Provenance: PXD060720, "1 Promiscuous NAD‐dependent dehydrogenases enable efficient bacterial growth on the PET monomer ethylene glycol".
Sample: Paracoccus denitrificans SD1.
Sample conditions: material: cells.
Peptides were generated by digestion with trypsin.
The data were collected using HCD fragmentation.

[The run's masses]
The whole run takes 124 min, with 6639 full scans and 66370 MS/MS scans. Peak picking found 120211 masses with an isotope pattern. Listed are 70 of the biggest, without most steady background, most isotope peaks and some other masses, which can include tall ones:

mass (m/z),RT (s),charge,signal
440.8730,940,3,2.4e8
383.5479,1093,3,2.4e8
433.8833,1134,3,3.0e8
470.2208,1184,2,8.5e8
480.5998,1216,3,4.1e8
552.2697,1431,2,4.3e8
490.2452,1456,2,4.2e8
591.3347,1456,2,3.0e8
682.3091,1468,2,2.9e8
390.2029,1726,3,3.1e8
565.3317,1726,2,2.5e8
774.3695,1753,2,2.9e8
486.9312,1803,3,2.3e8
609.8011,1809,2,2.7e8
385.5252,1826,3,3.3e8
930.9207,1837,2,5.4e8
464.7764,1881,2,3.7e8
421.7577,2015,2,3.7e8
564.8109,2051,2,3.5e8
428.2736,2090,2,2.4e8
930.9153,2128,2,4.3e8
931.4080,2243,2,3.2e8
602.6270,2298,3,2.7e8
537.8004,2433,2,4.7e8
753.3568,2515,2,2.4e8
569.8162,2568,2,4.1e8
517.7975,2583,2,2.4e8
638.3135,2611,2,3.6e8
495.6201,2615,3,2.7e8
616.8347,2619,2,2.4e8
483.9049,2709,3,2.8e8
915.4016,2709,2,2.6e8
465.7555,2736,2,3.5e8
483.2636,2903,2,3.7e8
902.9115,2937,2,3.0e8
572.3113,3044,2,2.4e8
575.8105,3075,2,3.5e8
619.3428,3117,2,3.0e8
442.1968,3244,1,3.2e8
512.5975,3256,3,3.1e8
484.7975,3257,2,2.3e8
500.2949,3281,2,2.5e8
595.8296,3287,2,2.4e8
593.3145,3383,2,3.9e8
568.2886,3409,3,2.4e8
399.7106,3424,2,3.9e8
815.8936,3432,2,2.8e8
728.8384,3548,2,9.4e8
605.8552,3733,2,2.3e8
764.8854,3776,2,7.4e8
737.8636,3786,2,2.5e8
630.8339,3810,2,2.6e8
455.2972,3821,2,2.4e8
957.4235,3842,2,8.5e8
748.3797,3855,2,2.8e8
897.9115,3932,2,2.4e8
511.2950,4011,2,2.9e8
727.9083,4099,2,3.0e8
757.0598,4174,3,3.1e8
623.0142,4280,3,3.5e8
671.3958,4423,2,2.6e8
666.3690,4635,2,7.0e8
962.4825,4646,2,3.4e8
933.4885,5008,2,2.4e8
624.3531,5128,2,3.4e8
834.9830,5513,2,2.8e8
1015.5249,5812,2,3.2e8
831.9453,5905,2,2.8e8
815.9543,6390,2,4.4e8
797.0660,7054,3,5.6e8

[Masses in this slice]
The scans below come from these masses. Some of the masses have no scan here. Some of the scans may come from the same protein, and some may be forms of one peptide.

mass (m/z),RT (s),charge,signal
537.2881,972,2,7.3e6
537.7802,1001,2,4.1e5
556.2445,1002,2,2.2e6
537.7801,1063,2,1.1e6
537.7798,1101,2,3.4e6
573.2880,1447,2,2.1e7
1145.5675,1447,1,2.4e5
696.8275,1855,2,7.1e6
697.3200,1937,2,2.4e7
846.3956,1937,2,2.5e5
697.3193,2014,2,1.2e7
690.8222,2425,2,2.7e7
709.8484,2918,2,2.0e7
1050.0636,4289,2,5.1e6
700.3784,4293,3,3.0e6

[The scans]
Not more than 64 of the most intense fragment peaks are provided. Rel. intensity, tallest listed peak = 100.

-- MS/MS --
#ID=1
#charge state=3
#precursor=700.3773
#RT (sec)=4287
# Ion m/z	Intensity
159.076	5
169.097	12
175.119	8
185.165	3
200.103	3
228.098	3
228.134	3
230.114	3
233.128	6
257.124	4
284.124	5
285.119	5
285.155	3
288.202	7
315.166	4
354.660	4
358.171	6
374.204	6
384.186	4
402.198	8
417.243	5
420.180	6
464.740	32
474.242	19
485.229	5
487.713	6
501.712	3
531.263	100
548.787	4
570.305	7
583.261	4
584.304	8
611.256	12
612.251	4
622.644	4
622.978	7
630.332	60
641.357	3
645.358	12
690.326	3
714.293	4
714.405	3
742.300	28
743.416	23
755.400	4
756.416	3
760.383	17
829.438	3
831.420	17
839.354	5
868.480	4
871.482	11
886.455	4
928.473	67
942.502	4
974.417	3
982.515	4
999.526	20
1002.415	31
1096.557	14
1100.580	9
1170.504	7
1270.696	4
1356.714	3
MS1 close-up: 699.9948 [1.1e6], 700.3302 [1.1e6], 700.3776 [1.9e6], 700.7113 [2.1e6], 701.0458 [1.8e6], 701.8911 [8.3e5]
Top candidate: ASSGVTVNLGLTGAQLVGGGQGR
Conf.: firm, 99%
Other contenders: none
From: Hemolysin-type calcium-binding region (Pden_0560, A1AZH8)
Peak assignments:
175.12,y1
474.24,y5
531.26,y6
630.33,y7
743.42,y8
871.48,y9
942.50,y10
999.53,y11
1270.70,y14
159.08,b2
402.20,b5
829.44,b9
886.46,b10
1356.71,b15
228.10,b3-H2O
285.12,b4-H2O
384.19,b5-H2O
584.30,b7-H2O
982.52,b11-NH3
374.20,a5
200.10,int. AQ
228.13,int. NL
230.11,int. TGA
257.12,int. GAQ
285.16,int. NLG
315.17,int. TVN
358.17,int. TGAQ

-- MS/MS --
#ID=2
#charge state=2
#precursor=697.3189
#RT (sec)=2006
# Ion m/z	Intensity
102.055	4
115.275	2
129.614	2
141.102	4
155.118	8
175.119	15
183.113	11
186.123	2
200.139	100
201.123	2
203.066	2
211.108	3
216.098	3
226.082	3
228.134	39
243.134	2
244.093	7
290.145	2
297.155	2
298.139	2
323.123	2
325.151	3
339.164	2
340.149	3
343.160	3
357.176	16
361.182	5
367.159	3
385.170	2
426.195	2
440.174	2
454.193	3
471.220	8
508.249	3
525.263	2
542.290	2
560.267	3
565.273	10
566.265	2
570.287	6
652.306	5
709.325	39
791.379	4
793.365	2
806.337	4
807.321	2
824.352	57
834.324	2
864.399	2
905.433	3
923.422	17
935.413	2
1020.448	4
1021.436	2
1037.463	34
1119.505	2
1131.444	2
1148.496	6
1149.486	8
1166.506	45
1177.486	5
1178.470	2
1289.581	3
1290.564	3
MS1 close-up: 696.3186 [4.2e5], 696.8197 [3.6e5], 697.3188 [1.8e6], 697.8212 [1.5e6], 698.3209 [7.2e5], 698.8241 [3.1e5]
Top candidate: NIENVN[Deamidated]GSGFADR
Conf.: firm, 99%
Other contenders: none
From: Hemolysin-type calcium-binding region (Pden_0560, A1AZH8)
Peak assignments:
175.12,y1
290.15,y2
361.18,y3
508.25,y4
565.27,y5
652.31,y6
709.33,y7
824.35,y8
923.42,y9
1037.46,y10
1166.51,y11
228.13,b2
357.18,b3
471.22,b4
570.29,b5
806.34,y8-H2O
807.32,y8-NH3
1148.50,y11-H2O
1149.49,y11-NH3
211.11,b2-NH3
339.16,b3-H2O
340.15,b3-NH3
454.19,b4-NH3
200.14,a2
542.29,a5
216.10,int. EN-CO
226.08,int. EN-H2O
243.13,int. IE
244.09,int. EN
325.15,int. ENV-H2O
343.16,int. ENV
102.06,immonium E

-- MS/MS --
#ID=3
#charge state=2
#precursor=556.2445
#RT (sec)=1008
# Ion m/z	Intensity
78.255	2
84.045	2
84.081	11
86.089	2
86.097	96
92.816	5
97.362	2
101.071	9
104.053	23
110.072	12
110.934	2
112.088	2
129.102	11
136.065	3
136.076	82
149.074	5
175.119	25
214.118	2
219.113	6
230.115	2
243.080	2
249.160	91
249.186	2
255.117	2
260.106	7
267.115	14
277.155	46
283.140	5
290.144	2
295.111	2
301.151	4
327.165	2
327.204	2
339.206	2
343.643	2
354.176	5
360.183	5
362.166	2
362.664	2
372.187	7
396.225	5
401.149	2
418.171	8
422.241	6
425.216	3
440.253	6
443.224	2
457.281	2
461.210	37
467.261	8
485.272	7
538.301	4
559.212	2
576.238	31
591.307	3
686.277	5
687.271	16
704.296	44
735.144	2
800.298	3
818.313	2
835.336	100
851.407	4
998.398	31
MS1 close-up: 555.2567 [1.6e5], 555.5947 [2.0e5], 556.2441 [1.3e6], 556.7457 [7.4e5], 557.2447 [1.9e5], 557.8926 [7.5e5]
Top candidate: IYMQDGNDR
Conf.: firm, 99%
Other contenders: none
From: Hemolysin-type calcium-binding region (Pden_0560, A1AZH8)
Peak assignments:
175.12,y1
290.14,y2
461.21,y4
576.24,y5
704.30,y6
835.34,y7
418.17,y7++
998.40,y8
277.16,b2
559.21,y5-NH3
687.27,y6-NH3
343.64,y6-H2O++
818.31,y7-NH3
249.16,a2
260.11,int. MQ
267.12,int. YM-CO
295.11,int. YM
84.05,immonium Q-NH3
86.10,immonium L/I
101.07,immonium Q
104.05,immonium M
112.09,immonium R-NH3
136.08,immonium Y

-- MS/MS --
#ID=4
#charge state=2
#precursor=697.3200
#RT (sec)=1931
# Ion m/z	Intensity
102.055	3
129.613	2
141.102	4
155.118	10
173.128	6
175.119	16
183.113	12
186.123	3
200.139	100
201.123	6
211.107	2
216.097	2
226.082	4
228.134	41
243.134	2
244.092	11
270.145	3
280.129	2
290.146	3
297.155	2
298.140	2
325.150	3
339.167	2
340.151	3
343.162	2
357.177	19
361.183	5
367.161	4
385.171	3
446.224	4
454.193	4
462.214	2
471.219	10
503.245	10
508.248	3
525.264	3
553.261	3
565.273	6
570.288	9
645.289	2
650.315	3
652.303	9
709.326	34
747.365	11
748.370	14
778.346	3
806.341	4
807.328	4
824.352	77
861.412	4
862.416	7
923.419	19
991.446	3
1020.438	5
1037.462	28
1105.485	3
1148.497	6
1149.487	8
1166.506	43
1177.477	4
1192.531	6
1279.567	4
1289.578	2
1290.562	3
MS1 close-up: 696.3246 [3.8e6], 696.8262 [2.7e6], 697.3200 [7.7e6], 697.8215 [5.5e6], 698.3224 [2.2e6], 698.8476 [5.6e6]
The same precursor as scan 2. The peaks in common include that scan's y4, y5, y6, y7, y8, y9, y10 and y11.
Top candidate: NIENVN[Deamidated]GSGFADR
Conf.: firm, 99%
Other contenders: none
From: Hemolysin-type calcium-binding region (Pden_0560, A1AZH8)
Peak assignments:
175.12,y1
290.15,y2
361.18,y3
508.25,y4
565.27,y5
652.30,y6
709.33,y7
824.35,y8
923.42,y9
462.21,y9++
1037.46,y10
1166.51,y11
228.13,b2
357.18,b3
471.22,b4
570.29,b5
806.34,y8-H2O
807.33,y8-NH3
1020.44,y10-NH3
1148.50,y11-H2O
1149.49,y11-NH3
211.11,b2-NH3
339.17,b3-H2O
340.15,b3-NH3
454.19,b4-NH3
553.26,b5-NH3
200.14,a2
216.10,int. EN-CO
226.08,int. EN-H2O
243.13,int. IE
244.09,int. EN
325.15,int. ENV-H2O
343.16,int. ENV
102.06,immonium E

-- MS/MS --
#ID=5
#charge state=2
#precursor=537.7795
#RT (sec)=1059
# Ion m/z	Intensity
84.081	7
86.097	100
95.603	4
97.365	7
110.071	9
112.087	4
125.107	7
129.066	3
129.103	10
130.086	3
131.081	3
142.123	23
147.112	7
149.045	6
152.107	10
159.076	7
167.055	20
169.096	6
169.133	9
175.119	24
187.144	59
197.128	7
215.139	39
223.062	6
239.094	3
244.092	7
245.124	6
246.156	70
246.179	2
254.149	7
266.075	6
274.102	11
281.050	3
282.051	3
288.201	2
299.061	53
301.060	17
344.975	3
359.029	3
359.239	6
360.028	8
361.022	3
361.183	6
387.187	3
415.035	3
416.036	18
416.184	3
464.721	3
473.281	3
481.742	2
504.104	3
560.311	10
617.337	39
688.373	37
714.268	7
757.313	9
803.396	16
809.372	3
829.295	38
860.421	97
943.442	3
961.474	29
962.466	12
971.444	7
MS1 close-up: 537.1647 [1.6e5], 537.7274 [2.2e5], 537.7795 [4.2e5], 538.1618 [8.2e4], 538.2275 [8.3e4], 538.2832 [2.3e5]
Top candidate: LTGN[Deamidated]AGSNALR
Conf.: firm, 99%
Other contenders: none
From: Hemolysin-type calcium-binding region (Pden_0560, A1AZH8)
Peak assignments:
175.12,y1
288.20,y2
359.24,y3
473.28,y4
560.31,y5
617.34,y6
688.37,y7
803.40,y8
860.42,y9
961.47,y10
215.14,b2
387.19,b4
197.13,b2-H2O
254.15,b3-H2O
187.14,a2
129.07,int. AG
131.08,int. TG-CO
159.08,int. TG
244.09,int. GN[Deamidated]A
274.10,int. TGN[Deamidated]
86.10,immonium L/I
112.09,immonium R-NH3

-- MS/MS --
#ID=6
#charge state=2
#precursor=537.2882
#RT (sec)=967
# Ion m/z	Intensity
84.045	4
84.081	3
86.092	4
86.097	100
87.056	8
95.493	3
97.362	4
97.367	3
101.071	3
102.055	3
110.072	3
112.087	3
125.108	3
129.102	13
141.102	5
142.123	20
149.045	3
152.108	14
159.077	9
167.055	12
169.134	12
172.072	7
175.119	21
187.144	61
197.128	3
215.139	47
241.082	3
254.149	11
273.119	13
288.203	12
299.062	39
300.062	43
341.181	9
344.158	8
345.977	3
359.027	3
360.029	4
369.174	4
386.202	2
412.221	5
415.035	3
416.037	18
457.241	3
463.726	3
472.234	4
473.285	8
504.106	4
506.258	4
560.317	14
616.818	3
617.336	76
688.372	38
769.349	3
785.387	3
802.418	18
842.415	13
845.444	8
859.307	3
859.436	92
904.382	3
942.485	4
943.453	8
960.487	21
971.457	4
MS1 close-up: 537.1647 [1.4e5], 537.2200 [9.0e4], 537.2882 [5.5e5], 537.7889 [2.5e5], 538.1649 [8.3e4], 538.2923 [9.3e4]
Relative to scan 5, this peptide measures about 0.98 Da lighter. The peaks in common include scan 5's b2, y1, y2, y4, y5, y6 and y7. Moved by the same mass: scan 5's b4 to 386.20, y8 to 802.42, y9 to 859.44, y10 to 960.49.
Top candidate: LTGNAGSNALR
Conf.: firm, 99%
Other contenders: none
From: Hemolysin-type calcium-binding region (Pden_0560, A1AZH8)
Peak assignments:
175.12,y1
288.20,y2
473.29,y4
560.32,y5
617.34,y6
688.37,y7
802.42,y8
859.44,y9
960.49,y10
215.14,b2
386.20,b4
457.24,b5
785.39,y8-NH3
842.42,y9-NH3
942.49,y10-H2O
943.45,y10-NH3
472.23,y10-NH3++
197.13,b2-H2O
254.15,b3-H2O
369.17,b4-NH3
769.35,b9-NH3
187.14,a2
159.08,int. TG
172.07,int. GN
273.12,int. TGN
344.16,int. TGNA
86.10,immonium L/I
87.06,immonium N
112.09,immonium R-NH3

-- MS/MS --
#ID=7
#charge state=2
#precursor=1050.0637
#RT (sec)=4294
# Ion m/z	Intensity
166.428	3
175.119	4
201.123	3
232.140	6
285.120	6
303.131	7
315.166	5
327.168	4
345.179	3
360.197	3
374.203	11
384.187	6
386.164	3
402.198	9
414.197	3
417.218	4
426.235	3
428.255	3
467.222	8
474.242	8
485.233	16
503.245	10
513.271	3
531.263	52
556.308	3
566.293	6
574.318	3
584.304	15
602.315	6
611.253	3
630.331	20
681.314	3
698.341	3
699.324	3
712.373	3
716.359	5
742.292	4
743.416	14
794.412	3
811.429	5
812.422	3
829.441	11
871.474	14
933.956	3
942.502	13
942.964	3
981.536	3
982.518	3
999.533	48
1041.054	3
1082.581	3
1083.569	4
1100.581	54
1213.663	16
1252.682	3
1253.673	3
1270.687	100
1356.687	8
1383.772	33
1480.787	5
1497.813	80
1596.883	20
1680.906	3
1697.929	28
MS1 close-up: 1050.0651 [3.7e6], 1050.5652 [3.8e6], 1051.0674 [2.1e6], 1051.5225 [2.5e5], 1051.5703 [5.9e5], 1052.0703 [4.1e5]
The same neutral mass as scan 1, in a different charge state and at about the same time. The peaks in common include scan 1's y1, y5, y6, y7, y8, y9, y10 and y14.
Top candidate: ASSGVTVNLGLTGAQLVGGGQGR
Conf.: firm, 99%
Other contenders: none
From: Hemolysin-type calcium-binding region (Pden_0560, A1AZH8)
Peak assignments:
175.12,y1
232.14,y2
360.20,y3
417.22,y4
474.24,y5
531.26,y6
630.33,y7
743.42,y8
871.47,y9
942.50,y10
1213.66,y13
1270.69,y14
1383.77,y15
1497.81,y16
1596.88,y17
1697.93,y18
303.13,b4
402.20,b5
503.25,b6
602.32,b7
716.36,b8
829.44,b9
1252.68,y14-H2O
1480.79,y16-NH3
1680.91,y18-NH3
285.12,b4-H2O
384.19,b5-H2O
485.23,b6-H2O
584.30,b7-H2O
698.34,b8-H2O
699.32,b8-NH3
811.43,b9-H2O
812.42,b9-NH3
981.54,b11-H2O
982.52,b11-NH3
1082.58,b12-H2O
1083.57,b12-NH3
374.20,a5
574.32,a7
1041.05,prec-H2O++
201.12,int. VT
315.17,int. TVN
345.18,int. SGVT

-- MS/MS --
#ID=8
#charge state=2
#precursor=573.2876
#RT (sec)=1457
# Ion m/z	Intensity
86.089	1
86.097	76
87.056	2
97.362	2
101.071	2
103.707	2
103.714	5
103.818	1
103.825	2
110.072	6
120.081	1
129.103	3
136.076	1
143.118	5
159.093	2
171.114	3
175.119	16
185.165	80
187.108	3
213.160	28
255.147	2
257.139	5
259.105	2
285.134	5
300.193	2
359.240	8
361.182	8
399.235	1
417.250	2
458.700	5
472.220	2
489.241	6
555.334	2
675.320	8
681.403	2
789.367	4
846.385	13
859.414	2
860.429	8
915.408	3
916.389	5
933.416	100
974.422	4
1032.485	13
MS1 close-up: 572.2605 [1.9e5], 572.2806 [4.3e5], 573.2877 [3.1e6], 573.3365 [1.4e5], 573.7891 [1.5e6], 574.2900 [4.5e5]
Top candidate: IVSGNWQGER
Conf.: firm, 99%
Other contenders: none
From: Hemolysin-type calcium-binding region (Pden_0560, A1AZH8)
Peak assignments:
175.12,y1
361.18,y3
489.24,y4
675.32,y5
789.37,y6
846.39,y7
933.42,y8
1032.49,y9
213.16,b2
300.19,b3
472.22,y4-NH3
915.41,y8-H2O
916.39,y8-NH3
458.70,y8-NH3++
185.17,a2
187.11,int. VS
259.11,int. SGN
86.10,immonium L/I
87.06,immonium N
101.07,immonium Q
159.09,immonium W

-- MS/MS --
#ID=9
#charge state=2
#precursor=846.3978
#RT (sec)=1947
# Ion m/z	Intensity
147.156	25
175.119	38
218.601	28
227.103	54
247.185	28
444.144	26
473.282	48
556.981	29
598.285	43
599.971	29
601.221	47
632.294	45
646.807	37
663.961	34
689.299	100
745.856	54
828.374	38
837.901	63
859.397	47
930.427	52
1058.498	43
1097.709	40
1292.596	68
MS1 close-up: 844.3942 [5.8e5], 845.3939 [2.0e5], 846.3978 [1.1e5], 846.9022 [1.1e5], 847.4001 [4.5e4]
Top candidate: unknown

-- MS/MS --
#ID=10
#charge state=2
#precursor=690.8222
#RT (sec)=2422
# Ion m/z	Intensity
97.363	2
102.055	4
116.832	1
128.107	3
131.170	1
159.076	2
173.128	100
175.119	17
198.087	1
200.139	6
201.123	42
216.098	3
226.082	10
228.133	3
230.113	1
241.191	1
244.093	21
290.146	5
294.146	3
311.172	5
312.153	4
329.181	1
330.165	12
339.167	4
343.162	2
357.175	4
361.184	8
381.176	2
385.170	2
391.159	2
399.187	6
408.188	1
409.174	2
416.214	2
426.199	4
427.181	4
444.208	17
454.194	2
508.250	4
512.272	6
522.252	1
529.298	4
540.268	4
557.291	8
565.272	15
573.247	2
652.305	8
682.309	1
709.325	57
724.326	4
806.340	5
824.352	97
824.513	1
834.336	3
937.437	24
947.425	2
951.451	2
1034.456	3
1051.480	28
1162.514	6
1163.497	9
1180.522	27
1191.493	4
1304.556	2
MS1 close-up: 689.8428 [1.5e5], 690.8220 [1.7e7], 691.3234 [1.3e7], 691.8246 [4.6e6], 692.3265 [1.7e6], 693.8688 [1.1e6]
Top candidate: SIENIDGSGFADR
Conf.: firm, 99%
Other contenders: none
From: Hemolysin-type calcium-binding region (Pden_0560, A1AZH8)
Peak assignments:
175.12,y1
290.15,y2
361.18,y3
508.25,y4
565.27,y5
652.31,y6
709.33,y7
824.35,y8
937.44,y9
1051.48,y10
1180.52,y11
201.12,b2
330.17,b3
444.21,b4
557.29,b5
806.34,y8-H2O
1034.46,y10-NH3
1162.51,y11-H2O
1163.50,y11-NH3
312.15,b3-H2O
426.20,b4-H2O
427.18,b4-NH3
540.27,b5-NH3
173.13,a2
416.21,a4
529.30,a5
682.31,prec-NH3++
200.14,int. NI-CO
216.10,int. EN-CO
226.08,int. EN-H2O
228.13,int. NI
244.09,int. EN
339.17,int. IEN-H2O
343.16,int. NID
357.18,int. IEN
391.16,int. GFAD
102.06,immonium E

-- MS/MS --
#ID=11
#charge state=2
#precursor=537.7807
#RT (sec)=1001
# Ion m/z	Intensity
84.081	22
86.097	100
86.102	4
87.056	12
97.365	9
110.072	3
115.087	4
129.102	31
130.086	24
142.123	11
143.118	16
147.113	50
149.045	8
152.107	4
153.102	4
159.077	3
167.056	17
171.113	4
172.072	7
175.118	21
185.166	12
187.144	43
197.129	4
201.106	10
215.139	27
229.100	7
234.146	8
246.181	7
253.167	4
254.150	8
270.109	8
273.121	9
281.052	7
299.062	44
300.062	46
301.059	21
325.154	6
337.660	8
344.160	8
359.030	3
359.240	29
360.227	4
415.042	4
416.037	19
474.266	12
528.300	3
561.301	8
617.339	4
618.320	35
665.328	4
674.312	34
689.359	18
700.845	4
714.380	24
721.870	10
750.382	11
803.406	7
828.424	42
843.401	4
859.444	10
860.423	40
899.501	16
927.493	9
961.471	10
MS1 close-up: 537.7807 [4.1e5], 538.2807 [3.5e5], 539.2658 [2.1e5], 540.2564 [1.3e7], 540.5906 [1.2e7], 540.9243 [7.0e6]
Same precursor as scan 5. A modification may sit on another residue here, which would move the fragments between the two sites. Recurring here: that scan's b2, y1, y3, y8, y9 and y10.
Top candidate: LTGNAGSN[Deamidated]ALR
Conf.: firm, 98%
Other contenders: none
From: Hemolysin-type calcium-binding region (Pden_0560, A1AZH8)
Peak assignments:
175.12,y1
359.24,y3
474.27,y4
561.30,y5
618.32,y6
689.36,y7
803.41,y8
860.42,y9
961.47,y10
215.14,b2
843.40,y9-NH3
197.13,b2-H2O
254.15,b3-H2O
187.14,a2
273.12,int. TGN
344.16,int. TGNA
86.10,immonium L/I
87.06,immonium N

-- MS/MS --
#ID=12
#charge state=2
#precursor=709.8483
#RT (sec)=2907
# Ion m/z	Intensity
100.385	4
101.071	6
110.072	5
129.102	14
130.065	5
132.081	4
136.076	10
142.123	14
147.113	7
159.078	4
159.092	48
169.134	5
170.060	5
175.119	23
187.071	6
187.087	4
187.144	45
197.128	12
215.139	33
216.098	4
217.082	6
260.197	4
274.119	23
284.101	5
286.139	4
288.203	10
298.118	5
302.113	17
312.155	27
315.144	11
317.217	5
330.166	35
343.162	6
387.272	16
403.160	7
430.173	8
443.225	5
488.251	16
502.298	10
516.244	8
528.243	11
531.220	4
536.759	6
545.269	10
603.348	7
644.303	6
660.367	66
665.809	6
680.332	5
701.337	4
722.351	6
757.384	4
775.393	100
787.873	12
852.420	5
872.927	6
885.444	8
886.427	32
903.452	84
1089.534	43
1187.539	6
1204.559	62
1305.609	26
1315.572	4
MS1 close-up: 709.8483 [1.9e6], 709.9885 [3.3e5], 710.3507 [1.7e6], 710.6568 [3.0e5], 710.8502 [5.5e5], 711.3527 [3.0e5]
Top candidate: ITDWQDGTDVIR
Conf.: firm, 99%
Other contenders: none
From: Hemolysin-type calcium-binding region (Pden_0560, A1AZH8)
Peak assignments:
175.12,y1
288.20,y2
387.27,y3
502.30,y4
603.35,y5
660.37,y6
775.39,y7
903.45,y8
1089.53,y9
545.27,y9++
1204.56,y10
1305.61,y11
215.14,b2
330.17,b3
516.24,b4
644.30,b5
757.38,y7-H2O
885.44,y8-H2O
886.43,y8-NH3
443.23,y8-H2O++
536.76,y9-NH3++
1187.54,y10-NH3
197.13,b2-H2O
312.16,b3-H2O
187.14,a2
488.25,a4
701.34,prec-NH3++
159.08,int. GT
217.08,int. TD
274.12,int. DW-CO
302.11,int. DW
315.14,int. WQ
403.16,int. TDW
430.17,int. DWQ
531.22,int. TDWQ
101.07,immonium Q
159.09,immonium W

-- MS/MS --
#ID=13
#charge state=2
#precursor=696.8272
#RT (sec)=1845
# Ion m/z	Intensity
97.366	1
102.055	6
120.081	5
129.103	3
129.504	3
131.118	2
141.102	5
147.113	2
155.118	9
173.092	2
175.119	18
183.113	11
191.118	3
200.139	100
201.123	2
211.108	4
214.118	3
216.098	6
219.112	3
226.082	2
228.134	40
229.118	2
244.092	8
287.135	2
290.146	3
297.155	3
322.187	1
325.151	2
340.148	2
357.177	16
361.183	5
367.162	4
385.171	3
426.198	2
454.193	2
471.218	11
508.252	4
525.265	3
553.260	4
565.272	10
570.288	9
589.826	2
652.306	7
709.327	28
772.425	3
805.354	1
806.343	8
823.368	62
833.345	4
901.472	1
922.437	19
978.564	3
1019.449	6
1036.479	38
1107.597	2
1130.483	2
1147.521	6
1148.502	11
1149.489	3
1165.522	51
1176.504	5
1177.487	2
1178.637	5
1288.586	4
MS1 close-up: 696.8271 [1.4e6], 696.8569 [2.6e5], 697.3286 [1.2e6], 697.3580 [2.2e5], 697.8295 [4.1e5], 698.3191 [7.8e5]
Compared with scan 2, this peptide measures about 0.98 Da lighter. The peaks in common include scan 2's b5, y1, y2, y3, y4, y5, y6 and y7. Moved by the same mass: scan 2's y8 to 823.37, y9 to 922.44, y10 to 1036.48, y11 to 1165.52.
Top candidate: NIENVNGSGFADR
Conf.: firm, 99%
Other contenders: none
From: Hemolysin-type calcium-binding region (Pden_0560, A1AZH8)
Peak assignments:
175.12,y1
290.15,y2
361.18,y3
508.25,y4
565.27,y5
652.31,y6
709.33,y7
823.37,y8
922.44,y9
1036.48,y10
1165.52,y11
228.13,b2
357.18,b3
471.22,b4
570.29,b5
805.35,y8-H2O
806.34,y8-NH3
1019.45,y10-NH3
1147.52,y11-H2O
1148.50,y11-NH3
211.11,b2-NH3
340.15,b3-NH3
454.19,b4-NH3
553.26,b5-NH3
200.14,a2
191.12,int. FA-CO
214.12,int. NV
216.10,int. EN-CO
219.11,int. FA
226.08,int. EN-H2O
244.09,int. EN
102.06,immonium E
120.08,immonium F

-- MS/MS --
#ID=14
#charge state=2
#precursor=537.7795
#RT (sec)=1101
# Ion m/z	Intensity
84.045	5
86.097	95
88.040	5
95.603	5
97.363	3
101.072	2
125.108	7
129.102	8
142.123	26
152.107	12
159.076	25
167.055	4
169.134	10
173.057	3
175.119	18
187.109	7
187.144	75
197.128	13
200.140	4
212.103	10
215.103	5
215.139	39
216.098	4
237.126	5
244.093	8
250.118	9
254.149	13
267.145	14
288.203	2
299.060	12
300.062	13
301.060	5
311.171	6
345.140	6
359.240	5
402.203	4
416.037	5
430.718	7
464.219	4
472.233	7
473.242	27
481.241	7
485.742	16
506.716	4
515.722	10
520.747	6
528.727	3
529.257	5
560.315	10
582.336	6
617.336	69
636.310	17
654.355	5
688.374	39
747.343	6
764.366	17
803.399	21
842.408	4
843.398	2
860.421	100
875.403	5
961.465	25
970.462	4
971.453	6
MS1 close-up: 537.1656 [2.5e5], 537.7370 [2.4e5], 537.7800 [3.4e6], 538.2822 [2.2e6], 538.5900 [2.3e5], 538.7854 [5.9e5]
Same precursor as scan 5. The peaks in common include that scan's y2, y3, y5, y6, y7, y8, y9 and y10.
Top candidate: LTGN[Deamidated]AGSNALR
Conf.: firm, 99%
Other contenders: none
From: Hemolysin-type calcium-binding region (Pden_0560, A1AZH8)
Peak assignments:
175.12,y1
288.20,y2
359.24,y3
560.32,y5
617.34,y6
688.37,y7
803.40,y8
402.20,y8++
860.42,y9
430.72,y9++
961.47,y10
481.24,y10++
215.14,b2
842.41,y9-H2O
843.40,y9-NH3
472.23,y10-H2O++
197.13,b2-H2O
254.15,b3-H2O
187.14,a2
159.08,int. TG
173.06,int. GN[Deamidated]
216.10,int. AGS
244.09,int. GN[Deamidated]A
345.14,int. TGN[Deamidated]A
86.10,immonium L/I

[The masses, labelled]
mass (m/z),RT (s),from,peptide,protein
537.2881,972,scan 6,LTGNAGSNALR,Hemolysin-type calcium-binding region (A1AZH8)
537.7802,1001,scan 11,LTGNAGSN[Deamidated]ALR,Hemolysin-type calcium-binding region (A1AZH8)
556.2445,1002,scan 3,IYMQDGNDR,Hemolysin-type calcium-binding region (A1AZH8)
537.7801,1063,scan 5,LTGN[Deamidated]AGSNALR,Hemolysin-type calcium-binding region (A1AZH8)
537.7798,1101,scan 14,LTGN[Deamidated]AGSNALR,Hemolysin-type calcium-binding region (A1AZH8)
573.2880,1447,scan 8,IVSGNWQGER,Hemolysin-type calcium-binding region (A1AZH8)
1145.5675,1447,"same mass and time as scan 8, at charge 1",IVSGNWQGER,Hemolysin-type calcium-binding region (A1AZH8)
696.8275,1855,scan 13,NIENVNGSGFADR,Hemolysin-type calcium-binding region (A1AZH8)
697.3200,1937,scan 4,NIENVN[Deamidated]GSGFADR,Hemolysin-type calcium-binding region (A1AZH8)
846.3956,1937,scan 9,unlabelled,-
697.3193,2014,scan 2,NIENVN[Deamidated]GSGFADR,Hemolysin-type calcium-binding region (A1AZH8)
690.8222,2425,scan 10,SIENIDGSGFADR,Hemolysin-type calcium-binding region (A1AZH8)
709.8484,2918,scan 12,ITDWQDGTDVIR,Hemolysin-type calcium-binding region (A1AZH8)
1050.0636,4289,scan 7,ASSGVTVNLGLTGAQLVGGGQGR,Hemolysin-type calcium-binding region (A1AZH8)
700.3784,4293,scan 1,ASSGVTVNLGLTGAQLVGGGQGR,Hemolysin-type calcium-binding region (A1AZH8)

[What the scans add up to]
- Scans 1, 2, 3, 4, 5, 6, 7, 8, 10, 11, 12, 13 and 14: 7 peptides of Hemolysin-type calcium-binding region (Pden_0560, A1AZH8). These scans cover residues 545-553, 676-698, 703-726, 820-832 and 1015-1036 of its 1079 residues.